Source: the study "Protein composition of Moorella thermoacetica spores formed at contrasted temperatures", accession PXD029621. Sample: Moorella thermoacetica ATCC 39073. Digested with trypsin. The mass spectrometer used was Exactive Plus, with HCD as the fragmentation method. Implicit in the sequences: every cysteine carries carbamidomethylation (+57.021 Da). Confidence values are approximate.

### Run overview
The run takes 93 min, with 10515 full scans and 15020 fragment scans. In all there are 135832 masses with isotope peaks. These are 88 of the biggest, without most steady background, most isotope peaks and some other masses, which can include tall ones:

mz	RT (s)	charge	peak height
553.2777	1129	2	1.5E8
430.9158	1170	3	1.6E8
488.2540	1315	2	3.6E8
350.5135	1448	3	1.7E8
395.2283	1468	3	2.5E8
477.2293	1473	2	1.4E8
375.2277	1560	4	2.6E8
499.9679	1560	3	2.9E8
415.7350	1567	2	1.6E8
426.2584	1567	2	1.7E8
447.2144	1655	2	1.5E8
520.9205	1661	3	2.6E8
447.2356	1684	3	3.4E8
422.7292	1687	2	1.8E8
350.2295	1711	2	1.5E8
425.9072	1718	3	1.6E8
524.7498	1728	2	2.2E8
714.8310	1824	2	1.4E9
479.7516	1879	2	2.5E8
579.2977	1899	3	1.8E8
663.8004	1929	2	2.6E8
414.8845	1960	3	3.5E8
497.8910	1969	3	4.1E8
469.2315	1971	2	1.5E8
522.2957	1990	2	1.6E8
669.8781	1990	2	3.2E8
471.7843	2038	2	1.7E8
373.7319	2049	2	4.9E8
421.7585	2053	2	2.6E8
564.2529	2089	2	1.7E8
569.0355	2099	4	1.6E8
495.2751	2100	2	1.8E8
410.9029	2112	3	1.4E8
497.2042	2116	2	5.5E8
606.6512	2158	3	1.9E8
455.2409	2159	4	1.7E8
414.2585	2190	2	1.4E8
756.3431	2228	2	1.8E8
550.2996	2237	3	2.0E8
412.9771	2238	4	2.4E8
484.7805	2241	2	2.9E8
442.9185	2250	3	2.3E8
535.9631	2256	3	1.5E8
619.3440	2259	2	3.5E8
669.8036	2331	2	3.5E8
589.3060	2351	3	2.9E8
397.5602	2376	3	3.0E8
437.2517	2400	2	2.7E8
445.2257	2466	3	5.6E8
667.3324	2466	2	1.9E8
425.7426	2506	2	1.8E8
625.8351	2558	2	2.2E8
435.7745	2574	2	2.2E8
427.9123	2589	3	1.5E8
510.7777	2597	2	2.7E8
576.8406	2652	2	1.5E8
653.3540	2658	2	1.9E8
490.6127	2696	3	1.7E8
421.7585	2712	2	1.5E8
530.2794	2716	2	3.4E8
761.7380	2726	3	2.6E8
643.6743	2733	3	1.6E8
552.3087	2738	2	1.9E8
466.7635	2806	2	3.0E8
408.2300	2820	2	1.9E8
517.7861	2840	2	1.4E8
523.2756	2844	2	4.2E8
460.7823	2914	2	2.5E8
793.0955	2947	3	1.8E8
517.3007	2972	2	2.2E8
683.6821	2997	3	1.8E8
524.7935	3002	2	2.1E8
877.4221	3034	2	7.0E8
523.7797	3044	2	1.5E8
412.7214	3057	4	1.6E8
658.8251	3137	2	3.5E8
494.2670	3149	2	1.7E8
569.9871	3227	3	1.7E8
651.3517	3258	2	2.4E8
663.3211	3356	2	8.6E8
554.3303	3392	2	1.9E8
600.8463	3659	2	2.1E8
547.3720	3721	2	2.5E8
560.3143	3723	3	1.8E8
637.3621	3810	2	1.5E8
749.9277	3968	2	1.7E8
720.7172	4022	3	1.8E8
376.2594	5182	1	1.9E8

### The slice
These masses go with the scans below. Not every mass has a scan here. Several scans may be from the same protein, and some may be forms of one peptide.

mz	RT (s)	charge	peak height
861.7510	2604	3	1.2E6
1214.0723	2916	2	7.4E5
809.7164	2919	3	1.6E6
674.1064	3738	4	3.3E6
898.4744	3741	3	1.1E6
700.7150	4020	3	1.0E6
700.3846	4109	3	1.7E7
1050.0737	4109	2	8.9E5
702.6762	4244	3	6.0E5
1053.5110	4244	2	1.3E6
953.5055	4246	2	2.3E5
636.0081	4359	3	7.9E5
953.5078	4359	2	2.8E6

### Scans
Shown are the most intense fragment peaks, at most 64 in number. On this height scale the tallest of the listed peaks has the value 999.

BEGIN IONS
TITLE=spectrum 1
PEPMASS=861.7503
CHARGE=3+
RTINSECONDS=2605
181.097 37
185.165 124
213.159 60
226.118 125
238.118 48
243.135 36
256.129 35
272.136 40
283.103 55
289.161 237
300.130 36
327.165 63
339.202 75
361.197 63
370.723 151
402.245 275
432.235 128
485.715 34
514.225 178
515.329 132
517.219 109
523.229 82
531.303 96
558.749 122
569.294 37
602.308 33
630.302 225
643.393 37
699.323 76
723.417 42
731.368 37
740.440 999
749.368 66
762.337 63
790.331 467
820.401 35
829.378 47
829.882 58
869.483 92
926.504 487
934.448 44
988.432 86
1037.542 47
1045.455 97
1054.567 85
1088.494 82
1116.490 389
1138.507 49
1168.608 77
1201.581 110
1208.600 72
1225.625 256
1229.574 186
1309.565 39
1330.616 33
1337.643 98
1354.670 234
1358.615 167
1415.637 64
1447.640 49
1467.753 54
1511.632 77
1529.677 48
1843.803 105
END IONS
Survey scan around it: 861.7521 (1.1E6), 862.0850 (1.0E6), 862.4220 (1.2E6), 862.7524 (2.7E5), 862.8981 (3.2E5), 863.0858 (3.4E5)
Top hit: RCAEICPTGAIEGNQGEPQIINR [secure]
Protein: Ferredoxin hydrogenase (Moth_1883, Q2RHA6)
Peak annotations:
m/z 226.118: int. PQ
m/z 238.118: int. PTG-H2O
m/z 243.135: int. EI
m/z 256.129: int. PTG
m/z 272.136: y2-NH3
m/z 289.161: y2
m/z 300.130: int. GNQ
m/z 327.165: int. PTGA
m/z 339.202: int. PQI
m/z 370.723: y6(2+)
m/z 402.245: y3
m/z 485.715: b8-H2O(2+)
m/z 514.225: b9-H2O(2+)
m/z 515.329: y4
m/z 517.219: b4
m/z 523.229: b9(2+)
m/z 558.749: b10(2+)
m/z 569.294: int. PTGAIE
m/z 602.308: a5
m/z 630.302: b5
m/z 643.393: y5
m/z 699.323: b13-H2O(2+)
m/z 723.417: y6-NH3
m/z 740.440: y6
m/z 762.337: a6
m/z 790.331: b6
m/z 829.378: b15(2+)
m/z 829.882: b15(2+) iso1
m/z 869.483: y7
m/z 926.504: y8
m/z 988.432: b8
m/z 1037.542: y9-NH3
m/z 1045.455: b9
m/z 1054.567: y9
m/z 1088.494: a10
m/z 1116.490: b10
m/z 1168.608: y10
m/z 1201.581: a11
m/z 1208.600: y11-NH3
m/z 1225.625: y11
m/z 1229.574: b11
m/z 1330.616: a12
m/z 1337.643: y12-NH3
m/z 1354.670: y12
m/z 1358.615: b12
m/z 1415.637: b13
m/z 1467.753: y13
m/z 1529.677: b14
m/z 1843.803: b17

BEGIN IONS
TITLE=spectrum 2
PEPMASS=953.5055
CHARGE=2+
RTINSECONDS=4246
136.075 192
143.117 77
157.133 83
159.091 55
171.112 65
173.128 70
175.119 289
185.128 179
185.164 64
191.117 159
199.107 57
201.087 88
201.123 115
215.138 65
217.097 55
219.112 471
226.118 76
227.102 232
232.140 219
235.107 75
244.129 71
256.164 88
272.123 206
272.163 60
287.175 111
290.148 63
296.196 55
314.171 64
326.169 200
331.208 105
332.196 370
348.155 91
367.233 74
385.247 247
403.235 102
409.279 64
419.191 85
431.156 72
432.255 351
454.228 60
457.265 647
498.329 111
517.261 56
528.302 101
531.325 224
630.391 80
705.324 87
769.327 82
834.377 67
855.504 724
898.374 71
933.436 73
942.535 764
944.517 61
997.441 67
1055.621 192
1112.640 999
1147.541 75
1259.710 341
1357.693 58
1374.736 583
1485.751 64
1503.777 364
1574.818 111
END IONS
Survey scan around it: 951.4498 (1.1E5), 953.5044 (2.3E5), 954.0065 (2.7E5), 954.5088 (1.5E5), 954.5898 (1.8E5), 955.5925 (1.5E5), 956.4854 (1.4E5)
Top hit: FALAEDFGLSPQVVTVGR [secure]
Protein: Ferredoxin hydrogenase (Moth_1883, Q2RHA6)
Peak annotations:
m/z 143.117: int. GL-CO
m/z 157.133: int. AL-CO
m/z 171.112: int. GL
m/z 173.128: int. LS-CO
m/z 175.119: y1
m/z 185.128: int. AL
m/z 191.117: a2
m/z 201.087: int. AE
m/z 201.123: int. LS
m/z 219.112: b2
m/z 226.118: int. PQ
m/z 232.140: y2
m/z 256.164: int. ALA
m/z 314.171: int. LAE
m/z 331.208: y3
m/z 332.196: b3
m/z 403.235: b4
m/z 432.255: y4
m/z 531.325: y5
m/z 630.391: y6
m/z 855.504: y8
m/z 942.535: y9
m/z 1055.621: y10
m/z 1112.640: y11
m/z 1259.710: y12
m/z 1374.736: y13
m/z 1503.777: y14
m/z 1574.818: y15

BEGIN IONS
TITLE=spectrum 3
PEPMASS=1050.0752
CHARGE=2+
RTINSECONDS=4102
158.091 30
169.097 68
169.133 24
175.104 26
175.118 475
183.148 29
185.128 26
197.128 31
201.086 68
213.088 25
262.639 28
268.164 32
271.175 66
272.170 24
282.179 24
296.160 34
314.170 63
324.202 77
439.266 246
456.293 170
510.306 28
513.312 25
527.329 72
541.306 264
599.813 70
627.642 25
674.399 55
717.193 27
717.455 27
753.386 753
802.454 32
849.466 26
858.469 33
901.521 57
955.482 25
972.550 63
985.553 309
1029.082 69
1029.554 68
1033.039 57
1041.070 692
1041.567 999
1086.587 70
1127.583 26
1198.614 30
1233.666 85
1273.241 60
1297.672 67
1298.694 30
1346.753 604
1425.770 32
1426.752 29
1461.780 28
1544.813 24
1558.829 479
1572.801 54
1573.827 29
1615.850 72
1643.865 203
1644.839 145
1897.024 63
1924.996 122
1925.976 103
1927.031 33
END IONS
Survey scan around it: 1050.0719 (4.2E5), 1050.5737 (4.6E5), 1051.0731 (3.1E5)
Top hit: EALARPDLFNAVQFAPAIR [secure]
Protein: Ferredoxin hydrogenase (Moth_1883, Q2RHA6)
Peak annotations:
m/z 158.091: y1-NH3
m/z 169.097: int. AP
m/z 175.118: y1
m/z 185.128: int. AL
m/z 201.086: b2
m/z 213.088: int. PD
m/z 271.175: y2-NH3
m/z 282.179: int. PAI
m/z 296.160: b3-H2O
m/z 314.170: b3
m/z 439.266: y4-NH3
m/z 456.293: y4
m/z 510.306: y5-NH3
m/z 513.312: a5
m/z 527.329: y5
m/z 541.306: b5
m/z 599.813: b11(2+)
m/z 674.399: y6
m/z 753.386: b7
m/z 802.454: y7
m/z 849.466: y15-NH3(2+)
m/z 901.521: y8
m/z 972.550: y9
m/z 985.553: y18(2+)
m/z 1041.070: precursor-H2O(2+)
m/z 1041.567: precursor-NH3(2+)
m/z 1086.587: y10
m/z 1127.583: b10
m/z 1198.614: b11
m/z 1233.666: y11
m/z 1297.672: b12
m/z 1346.753: y12
m/z 1461.780: y13
m/z 1544.813: a14
m/z 1558.829: y14
m/z 1572.801: b14
m/z 1615.850: a15
m/z 1643.865: b15
m/z 1897.024: a18
m/z 1924.996: b18

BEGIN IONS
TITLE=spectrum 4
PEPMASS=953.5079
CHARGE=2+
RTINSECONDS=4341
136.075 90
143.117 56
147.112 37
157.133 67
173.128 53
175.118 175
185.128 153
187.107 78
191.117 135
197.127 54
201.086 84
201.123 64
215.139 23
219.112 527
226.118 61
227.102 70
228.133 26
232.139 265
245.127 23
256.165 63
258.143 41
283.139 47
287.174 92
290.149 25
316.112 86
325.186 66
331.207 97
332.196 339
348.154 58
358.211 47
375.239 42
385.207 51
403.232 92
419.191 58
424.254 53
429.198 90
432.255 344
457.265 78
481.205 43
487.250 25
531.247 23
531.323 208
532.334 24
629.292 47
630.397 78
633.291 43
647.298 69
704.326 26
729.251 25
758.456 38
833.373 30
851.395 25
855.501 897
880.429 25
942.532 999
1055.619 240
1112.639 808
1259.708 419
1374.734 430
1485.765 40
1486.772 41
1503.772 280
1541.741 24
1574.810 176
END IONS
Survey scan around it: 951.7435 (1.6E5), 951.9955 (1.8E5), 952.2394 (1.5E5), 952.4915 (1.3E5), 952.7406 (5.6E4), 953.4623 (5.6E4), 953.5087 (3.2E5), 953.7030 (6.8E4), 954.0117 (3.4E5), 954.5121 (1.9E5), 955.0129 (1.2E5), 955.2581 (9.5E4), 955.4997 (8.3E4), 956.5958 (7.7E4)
Same precursor as scan 2, but 2 min later. Recurring here: that scan's y8, y9, y10, y11, y12, y13, y14 and y15.
Top hit: FALAEDFGLSPQVVTVGR [secure]
Protein: Ferredoxin hydrogenase (Moth_1883, Q2RHA6)
Peak annotations:
m/z 157.133: int. AL-CO
m/z 173.128: int. LS-CO
m/z 175.118: y1
m/z 185.128: int. AL
m/z 191.117: a2
m/z 201.086: int. AE
m/z 201.123: int. LS
m/z 219.112: b2
m/z 226.118: int. PQ
m/z 228.133: int. QV
m/z 232.139: y2
m/z 256.165: int. ALA
m/z 258.143: int. GLS
m/z 316.112: int. AED
m/z 325.186: int. PQV
m/z 331.207: y3
m/z 332.196: b3
m/z 375.239: a4
m/z 385.207: int. ALAE
m/z 403.232: b4
m/z 424.254: int. PQVV
m/z 429.198: int. LAED
m/z 432.255: y4
m/z 531.323: y5
m/z 629.292: b6-H2O
m/z 630.397: y6
m/z 647.298: b6
m/z 758.456: y7
m/z 833.373: b8-H2O
m/z 851.395: b8
m/z 855.501: y8
m/z 942.532: y9
m/z 1055.619: y10
m/z 1112.639: y11
m/z 1259.708: y12
m/z 1374.734: y13
m/z 1485.765: y14-H2O
m/z 1486.772: y14-H2O iso1
m/z 1503.772: y14
m/z 1574.810: y15

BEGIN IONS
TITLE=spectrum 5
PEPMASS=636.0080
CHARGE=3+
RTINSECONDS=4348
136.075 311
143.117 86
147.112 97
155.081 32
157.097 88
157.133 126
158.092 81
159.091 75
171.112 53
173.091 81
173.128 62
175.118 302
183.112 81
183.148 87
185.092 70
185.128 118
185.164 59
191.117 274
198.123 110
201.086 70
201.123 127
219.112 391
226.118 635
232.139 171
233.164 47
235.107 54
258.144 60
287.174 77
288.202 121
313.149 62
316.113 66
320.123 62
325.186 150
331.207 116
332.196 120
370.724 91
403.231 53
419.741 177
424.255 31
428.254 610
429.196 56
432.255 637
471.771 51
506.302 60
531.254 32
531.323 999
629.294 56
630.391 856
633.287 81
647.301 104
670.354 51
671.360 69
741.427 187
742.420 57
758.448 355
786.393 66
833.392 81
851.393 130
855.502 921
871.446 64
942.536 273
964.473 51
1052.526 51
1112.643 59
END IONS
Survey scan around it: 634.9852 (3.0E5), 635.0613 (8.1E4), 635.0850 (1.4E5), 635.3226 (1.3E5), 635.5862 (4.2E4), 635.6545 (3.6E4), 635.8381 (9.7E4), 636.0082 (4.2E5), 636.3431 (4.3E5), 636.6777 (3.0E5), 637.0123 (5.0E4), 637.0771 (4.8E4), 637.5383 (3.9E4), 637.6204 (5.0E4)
Same neutral mass as scan 4, in a different charge state and at about the same time. Recurring here: scan 4's y3, y4, y5, y6, y7, y8, y9 and y11.
Top hit: FALAEDFGLSPQVVTVGR [secure]
Protein: Ferredoxin hydrogenase (Moth_1883, Q2RHA6)
Peak annotations:
m/z 143.117: int. GL-CO
m/z 157.097: int. VG
m/z 157.133: int. AL-CO
m/z 158.092: y1-NH3
m/z 171.112: int. GL
m/z 173.091: int. AE-CO
m/z 173.128: int. LS-CO
m/z 175.118: y1
m/z 183.112: int. LS-H2O
m/z 185.092: int. SP
m/z 185.128: int. AL
m/z 191.117: a2
m/z 198.123: int. PQ-CO
m/z 201.086: int. AE
m/z 201.123: int. LS
m/z 219.112: b2
m/z 226.118: int. PQ
m/z 232.139: y2
m/z 258.144: int. GLS
m/z 313.149: int. SPQ
m/z 316.113: int. AED
m/z 320.123: int. DFG
m/z 325.186: int. PQV
m/z 331.207: y3
m/z 332.196: b3
m/z 370.724: y7-H2O(2+)
m/z 403.231: b4
m/z 419.741: y8-NH3(2+)
m/z 424.255: int. PQVV
m/z 428.254: y8(2+)
m/z 429.196: int. LAED
m/z 432.255: y4
m/z 471.771: y9(2+)
m/z 531.323: y5
m/z 629.294: b6-H2O
m/z 630.391: y6
m/z 647.301: b6
m/z 741.427: y7-NH3
m/z 758.448: y7
m/z 851.393: b8
m/z 855.502: y8
m/z 942.536: y9
m/z 964.473: b9
m/z 1112.643: y11

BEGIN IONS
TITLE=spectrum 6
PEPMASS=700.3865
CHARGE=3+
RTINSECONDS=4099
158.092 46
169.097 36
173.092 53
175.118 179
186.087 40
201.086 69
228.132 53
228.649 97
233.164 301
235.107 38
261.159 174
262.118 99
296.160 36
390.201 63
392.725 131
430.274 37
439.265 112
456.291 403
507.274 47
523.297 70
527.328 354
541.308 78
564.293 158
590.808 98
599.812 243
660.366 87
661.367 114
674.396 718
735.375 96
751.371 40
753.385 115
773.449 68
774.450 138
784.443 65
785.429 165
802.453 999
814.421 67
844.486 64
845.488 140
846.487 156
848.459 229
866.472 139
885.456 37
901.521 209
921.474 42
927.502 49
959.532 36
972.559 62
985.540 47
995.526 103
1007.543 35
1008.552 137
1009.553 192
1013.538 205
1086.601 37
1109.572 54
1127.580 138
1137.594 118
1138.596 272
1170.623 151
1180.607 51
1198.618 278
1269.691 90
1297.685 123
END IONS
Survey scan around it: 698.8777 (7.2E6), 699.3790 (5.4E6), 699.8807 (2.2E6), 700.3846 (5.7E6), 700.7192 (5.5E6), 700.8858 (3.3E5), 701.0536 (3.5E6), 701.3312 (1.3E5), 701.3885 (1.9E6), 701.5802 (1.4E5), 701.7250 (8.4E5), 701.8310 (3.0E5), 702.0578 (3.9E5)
Same neutral mass as scan 3, at another charge and at about the same time. Shared peaks include scan 3's y4, y5, y6, y7, y8, y9, y10 and y18(2+).
Top hit: EALARPDLFNAVQFAPAIR [secure]
Protein: Ferredoxin hydrogenase (Moth_1883, Q2RHA6)
Peak annotations:
m/z 158.092: y1-NH3
m/z 169.097: int. AP
m/z 173.092: a2
m/z 175.118: y1
m/z 186.087: int. NA
m/z 201.086: b2
m/z 228.132: int. VQ
m/z 228.649: y4(2+)
m/z 233.164: int. LF-CO
m/z 261.159: int. LF
m/z 262.118: int. FN
m/z 296.160: b3-H2O
m/z 439.265: y4-NH3
m/z 456.291: y4
m/z 507.274: b9(2+)
m/z 523.297: b5-H2O
m/z 527.328: y5
m/z 541.308: b5
m/z 564.293: b10(2+)
m/z 590.808: b11-H2O(2+)
m/z 599.812: b11(2+)
m/z 674.396: y6
m/z 735.375: b7-H2O
m/z 753.385: b7
m/z 785.429: y7-NH3
m/z 802.453: y7
m/z 848.459: b8-H2O
m/z 866.472: b8
m/z 901.521: y8
m/z 972.559: y9
m/z 985.540: y18(2+)
m/z 995.526: b9-H2O
m/z 1013.538: b9
m/z 1086.601: y10
m/z 1109.572: b10-H2O
m/z 1127.580: b10
m/z 1170.623: a11
m/z 1180.607: b11-H2O
m/z 1198.618: b11
m/z 1269.691: a12
m/z 1297.685: b12

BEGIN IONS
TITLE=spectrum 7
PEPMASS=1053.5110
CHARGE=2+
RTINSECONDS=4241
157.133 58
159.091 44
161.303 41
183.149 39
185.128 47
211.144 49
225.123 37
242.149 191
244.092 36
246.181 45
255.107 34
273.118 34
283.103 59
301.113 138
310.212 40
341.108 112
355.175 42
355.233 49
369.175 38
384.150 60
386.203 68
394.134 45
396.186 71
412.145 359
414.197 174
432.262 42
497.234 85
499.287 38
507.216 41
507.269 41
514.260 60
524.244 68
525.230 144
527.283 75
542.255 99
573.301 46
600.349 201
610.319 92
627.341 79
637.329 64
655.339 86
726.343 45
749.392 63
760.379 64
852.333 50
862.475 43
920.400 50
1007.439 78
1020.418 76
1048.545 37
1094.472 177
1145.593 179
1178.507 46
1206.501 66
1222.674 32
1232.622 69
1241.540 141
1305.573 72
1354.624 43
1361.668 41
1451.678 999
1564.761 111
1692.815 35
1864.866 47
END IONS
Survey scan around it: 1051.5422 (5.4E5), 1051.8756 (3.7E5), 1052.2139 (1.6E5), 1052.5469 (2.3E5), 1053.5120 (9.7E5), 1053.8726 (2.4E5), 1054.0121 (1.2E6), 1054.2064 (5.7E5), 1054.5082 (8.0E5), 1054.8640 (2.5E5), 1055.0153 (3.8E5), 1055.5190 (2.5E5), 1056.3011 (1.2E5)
Top hit: LQGDGALPLFSSCCPAWVK [secure]
Protein: Ferredoxin hydrogenase (Moth_1883, Q2RHA6)
Peak annotations:
m/z 157.133: int. AL-CO
m/z 159.091: imm(W)
m/z 183.149: int. LP-CO
m/z 185.128: int. AL
m/z 211.144: int. LP
m/z 225.123: b2-NH3
m/z 242.149: b2
m/z 244.092: int. DGA
m/z 246.181: y2
m/z 301.113: int. QGD
m/z 355.175: int. PAW
m/z 386.203: a4
m/z 396.186: b4-H2O
m/z 414.197: b4
m/z 432.262: y3
m/z 514.260: a6
m/z 524.244: b6-H2O
m/z 525.230: b6-NH3
m/z 542.255: b6
m/z 600.349: y5
m/z 627.341: a7
m/z 637.329: b7-H2O
m/z 655.339: b7
m/z 726.343: y12(2+)
m/z 760.379: y6
m/z 920.400: y7
m/z 1007.439: y8
m/z 1094.472: y9
m/z 1241.540: y10
m/z 1354.624: y11
m/z 1451.678: y12
m/z 1564.761: y13
m/z 1692.815: y15
m/z 1864.866: y17

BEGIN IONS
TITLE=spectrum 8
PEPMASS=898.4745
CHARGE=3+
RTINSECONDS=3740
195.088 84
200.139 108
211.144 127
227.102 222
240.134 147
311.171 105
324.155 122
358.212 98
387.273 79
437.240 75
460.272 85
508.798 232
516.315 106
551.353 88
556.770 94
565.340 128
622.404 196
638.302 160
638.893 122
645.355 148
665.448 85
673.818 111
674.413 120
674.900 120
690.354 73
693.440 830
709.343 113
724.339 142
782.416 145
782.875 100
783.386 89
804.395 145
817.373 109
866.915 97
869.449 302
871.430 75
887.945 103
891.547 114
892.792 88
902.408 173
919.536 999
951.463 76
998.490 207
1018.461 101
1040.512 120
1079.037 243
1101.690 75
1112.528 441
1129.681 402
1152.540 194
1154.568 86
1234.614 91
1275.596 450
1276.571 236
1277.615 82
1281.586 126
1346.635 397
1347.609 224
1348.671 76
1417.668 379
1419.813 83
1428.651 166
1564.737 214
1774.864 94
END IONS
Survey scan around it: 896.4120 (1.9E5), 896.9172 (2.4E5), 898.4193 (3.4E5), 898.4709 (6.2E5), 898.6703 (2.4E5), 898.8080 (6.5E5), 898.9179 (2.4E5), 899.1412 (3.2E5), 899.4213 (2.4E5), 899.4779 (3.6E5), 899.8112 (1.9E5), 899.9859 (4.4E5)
Top hit: RLLPAAAPEPLFAAYNESHEELVR [secure]
Protein: Ferredoxin hydrogenase (Moth_1883, Q2RHA6)
Peak annotations:
m/z 211.144: int. LP
m/z 227.102: int. PE
m/z 240.134: int. PAA
m/z 311.171: int. PAAA
m/z 324.155: int. PEP
m/z 358.212: int. PLF
m/z 387.273: y3
m/z 437.240: int. PEPL
m/z 460.272: b9(2+)
m/z 508.798: b10(2+)
m/z 516.315: y4
m/z 556.770: y9(2+)
m/z 565.340: b11(2+)
m/z 622.404: b6
m/z 638.302: y10(2+)
m/z 645.355: y5
m/z 665.448: a7
m/z 673.818: y11(2+)
m/z 693.440: b7
m/z 709.343: y12(2+)
m/z 782.416: y6
m/z 782.875: y13(2+)
m/z 869.449: y7
m/z 887.945: y15(2+)
m/z 891.547: a9
m/z 892.792: precursor-NH3(3+)
m/z 919.536: b9
m/z 998.490: y8
m/z 1112.528: y9
m/z 1129.681: b11
m/z 1275.596: y10
m/z 1346.635: y11
m/z 1417.668: y12
m/z 1564.737: y13
m/z 1774.864: y15

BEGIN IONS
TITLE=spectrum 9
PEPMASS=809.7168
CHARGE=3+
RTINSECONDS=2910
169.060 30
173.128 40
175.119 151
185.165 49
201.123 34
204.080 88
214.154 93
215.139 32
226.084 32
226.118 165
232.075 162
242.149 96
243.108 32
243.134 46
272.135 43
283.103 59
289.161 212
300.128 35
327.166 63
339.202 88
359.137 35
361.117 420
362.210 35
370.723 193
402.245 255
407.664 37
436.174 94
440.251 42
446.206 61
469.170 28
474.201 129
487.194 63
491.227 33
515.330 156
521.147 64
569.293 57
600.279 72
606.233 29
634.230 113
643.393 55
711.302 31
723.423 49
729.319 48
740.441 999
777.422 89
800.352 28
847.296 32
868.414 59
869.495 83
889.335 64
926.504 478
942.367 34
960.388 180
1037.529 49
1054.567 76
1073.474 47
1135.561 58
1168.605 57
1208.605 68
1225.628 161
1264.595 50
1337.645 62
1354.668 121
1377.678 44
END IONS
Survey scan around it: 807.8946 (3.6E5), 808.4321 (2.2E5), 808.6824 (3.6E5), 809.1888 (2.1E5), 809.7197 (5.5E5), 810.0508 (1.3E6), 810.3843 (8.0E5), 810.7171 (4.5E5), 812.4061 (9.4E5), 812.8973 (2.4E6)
Against scan 1, the neutral mass is about 156.10 Da lighter. Recurring here: scan 1's y5, y6, y6(2+), y8, y9, y10, y11 and y12. Moved by the same mass: that scan's b4 to 361.117 (b3 here), b5 to 474.201 (b4 here), b6 to 634.230 (b5 here), b10 to 960.388 (b9 here), b11 to 1073.474 (b10 here).
Top hit: CAEICPTGAIEGNQGEPQIINR [secure]
Protein: Ferredoxin hydrogenase (Moth_1883, Q2RHA6)
Peak annotations:
m/z 175.119: y1
m/z 204.080: a2
m/z 214.154: int. QI-CO
m/z 215.139: int. EI-CO
m/z 226.118: int. PQ
m/z 232.075: b2
m/z 242.149: int. QI
m/z 243.108: int. NQ
m/z 243.134: int. EI
m/z 272.135: y2-NH3
m/z 289.161: y2
m/z 300.128: int. GNQ
m/z 327.166: int. PTGA
m/z 339.202: int. PQI
m/z 359.137: int. CPT
m/z 361.117: b3
m/z 362.210: y6-NH3(2+)
m/z 370.723: y6(2+)
m/z 402.245: y3
m/z 440.251: int. PTGAI
m/z 446.206: a4
m/z 474.201: b4
m/z 515.330: y4
m/z 569.293: int. PTGAIE
m/z 606.233: a5
m/z 634.230: b5
m/z 643.393: y5
m/z 740.441: y6
m/z 926.504: y8
m/z 960.388: b9
m/z 1037.529: y9-NH3
m/z 1054.567: y9
m/z 1073.474: b10
m/z 1168.605: y10
m/z 1208.605: y11-NH3
m/z 1225.628: y11
m/z 1337.645: y12-NH3
m/z 1354.668: y12

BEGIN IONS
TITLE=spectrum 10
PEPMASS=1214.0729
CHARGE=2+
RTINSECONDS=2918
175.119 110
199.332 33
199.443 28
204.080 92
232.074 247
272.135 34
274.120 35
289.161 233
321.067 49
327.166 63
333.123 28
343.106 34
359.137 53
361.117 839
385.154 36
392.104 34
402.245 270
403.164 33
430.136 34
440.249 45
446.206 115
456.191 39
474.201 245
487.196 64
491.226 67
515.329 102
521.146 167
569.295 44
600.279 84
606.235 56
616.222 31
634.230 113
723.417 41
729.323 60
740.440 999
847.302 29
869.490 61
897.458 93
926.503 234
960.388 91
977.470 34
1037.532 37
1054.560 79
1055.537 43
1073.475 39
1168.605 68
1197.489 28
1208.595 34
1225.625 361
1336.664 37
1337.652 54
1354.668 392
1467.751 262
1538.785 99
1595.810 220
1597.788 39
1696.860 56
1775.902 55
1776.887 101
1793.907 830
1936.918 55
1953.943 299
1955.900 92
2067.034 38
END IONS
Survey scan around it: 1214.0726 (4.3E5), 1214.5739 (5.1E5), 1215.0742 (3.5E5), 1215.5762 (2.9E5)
Same neutral mass as scan 9, at another charge and at about the same time. The peaks in common include that scan's y3, y4, y6, y8, y9, y10, y11 and y12.
Top hit: CAEICPTGAIEGNQGEPQIINR [secure]
Protein: Ferredoxin hydrogenase (Moth_1883, Q2RHA6)
Peak annotations:
m/z 175.119: y1
m/z 204.080: a2
m/z 232.074: b2
m/z 272.135: y2-NH3
m/z 274.120: int. IC
m/z 289.161: y2
m/z 327.166: int. PTGA
m/z 333.123: a3
m/z 343.106: b3-H2O
m/z 359.137: int. CPT
m/z 361.117: b3
m/z 385.154: int. EIC-H2O
m/z 402.245: y3
m/z 403.164: int. EIC
m/z 440.249: int. PTGAI
m/z 446.206: a4
m/z 456.191: b4-H2O
m/z 474.201: b4
m/z 515.329: y4
m/z 569.295: int. PTGAIE
m/z 606.235: a5
m/z 616.222: b5-H2O
m/z 634.230: b5
m/z 723.417: y6-NH3
m/z 740.440: y6
m/z 897.458: y17(2+)
m/z 926.503: y8
m/z 960.388: b9
m/z 977.470: y18(2+)
m/z 1037.532: y9-NH3
m/z 1054.560: y9
m/z 1073.475: b10
m/z 1168.605: y10
m/z 1208.595: y11-NH3
m/z 1225.625: y11
m/z 1336.664: y12-H2O
m/z 1337.652: y12-NH3
m/z 1354.668: y12
m/z 1467.751: y13
m/z 1538.785: y14
m/z 1595.810: y15
m/z 1696.860: y16
m/z 1775.902: y17-H2O
m/z 1776.887: y17-NH3
m/z 1793.907: y17
m/z 1936.918: y18-NH3
m/z 1953.943: y18
m/z 2067.034: y19

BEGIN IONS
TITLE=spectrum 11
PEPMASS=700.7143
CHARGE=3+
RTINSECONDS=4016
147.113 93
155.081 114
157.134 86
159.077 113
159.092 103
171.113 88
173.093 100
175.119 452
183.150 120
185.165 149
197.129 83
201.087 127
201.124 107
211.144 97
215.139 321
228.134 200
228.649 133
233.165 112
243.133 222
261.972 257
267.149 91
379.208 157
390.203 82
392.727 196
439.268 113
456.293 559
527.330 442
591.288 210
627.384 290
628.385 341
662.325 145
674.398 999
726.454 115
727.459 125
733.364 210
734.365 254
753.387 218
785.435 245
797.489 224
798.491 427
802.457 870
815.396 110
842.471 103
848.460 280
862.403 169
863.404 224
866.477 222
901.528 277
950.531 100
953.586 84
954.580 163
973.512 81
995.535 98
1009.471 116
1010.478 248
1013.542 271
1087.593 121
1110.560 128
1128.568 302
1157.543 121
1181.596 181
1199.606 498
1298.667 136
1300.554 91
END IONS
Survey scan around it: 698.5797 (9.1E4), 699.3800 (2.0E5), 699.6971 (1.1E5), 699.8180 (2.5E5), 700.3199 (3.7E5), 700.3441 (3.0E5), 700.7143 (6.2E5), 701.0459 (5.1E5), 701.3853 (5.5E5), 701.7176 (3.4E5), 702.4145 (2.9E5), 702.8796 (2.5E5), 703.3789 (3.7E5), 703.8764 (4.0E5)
Against scan 6, the neutral mass is about 0.98 Da heavier. Shared peaks include scan 6's b9, y1, y4, y4(2+), y5, y6, y7 and y8. Moved by the same mass: scan 6's b10 to 1128.568, b11 to 1199.606, b12 to 1298.667, y10 to 1087.593.
Top hit: EALARPDLFN[Deamidated]AVQFAPAIR [secure]
Protein: Ferredoxin hydrogenase (Moth_1883, Q2RHA6)
Peak annotations:
m/z 171.113: int. AV
m/z 173.093: a2
m/z 175.119: y1
m/z 201.087: b2
m/z 228.134: int. VQ
m/z 228.649: y4(2+)
m/z 439.268: y4-NH3
m/z 456.293: y4
m/z 527.330: y5
m/z 674.398: y6
m/z 753.387: b7
m/z 785.435: y7-NH3
m/z 802.457: y7
m/z 848.460: b8-H2O
m/z 866.477: b8
m/z 901.528: y8
m/z 950.531: y17(2+)
m/z 995.535: b9-H2O
m/z 1013.542: b9
m/z 1087.593: y10
m/z 1110.560: b10-H2O
m/z 1128.568: b10
m/z 1181.596: b11-H2O
m/z 1199.606: b11
m/z 1298.667: b12

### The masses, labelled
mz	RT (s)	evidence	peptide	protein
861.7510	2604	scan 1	RCAEICPTGAIEGNQGEPQIINR	Ferredoxin hydrogenase (Q2RHA6)
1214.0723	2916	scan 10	CAEICPTGAIEGNQGEPQIINR	Ferredoxin hydrogenase (Q2RHA6)
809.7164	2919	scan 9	CAEICPTGAIEGNQGEPQIINR	Ferredoxin hydrogenase (Q2RHA6)
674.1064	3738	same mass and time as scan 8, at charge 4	RLLPAAAPEPLFAAYNESHEELVR	Ferredoxin hydrogenase (Q2RHA6)
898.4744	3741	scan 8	RLLPAAAPEPLFAAYNESHEELVR	Ferredoxin hydrogenase (Q2RHA6)
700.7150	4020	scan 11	EALARPDLFN[Deamidated]AVQFAPAIR	Ferredoxin hydrogenase (Q2RHA6)
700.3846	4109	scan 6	EALARPDLFNAVQFAPAIR	Ferredoxin hydrogenase (Q2RHA6)
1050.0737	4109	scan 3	EALARPDLFNAVQFAPAIR	Ferredoxin hydrogenase (Q2RHA6)
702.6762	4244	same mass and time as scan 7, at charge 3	LQGDGALPLFSSCCPAWVK	Ferredoxin hydrogenase (Q2RHA6)
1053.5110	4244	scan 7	LQGDGALPLFSSCCPAWVK	Ferredoxin hydrogenase (Q2RHA6)
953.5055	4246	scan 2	FALAEDFGLSPQVVTVGR	Ferredoxin hydrogenase (Q2RHA6)
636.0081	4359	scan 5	FALAEDFGLSPQVVTVGR	Ferredoxin hydrogenase (Q2RHA6)
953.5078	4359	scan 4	FALAEDFGLSPQVVTVGR	Ferredoxin hydrogenase (Q2RHA6)

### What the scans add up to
- Scans 1, 2, 3, 4, 5, 6, 7, 8, 9, 10 and 11: 6 peptides of Ferredoxin hydrogenase (Moth_1883, Q2RHA6). These scans cover residues 14-36, 71-131 and 166-184 of its 460 residues.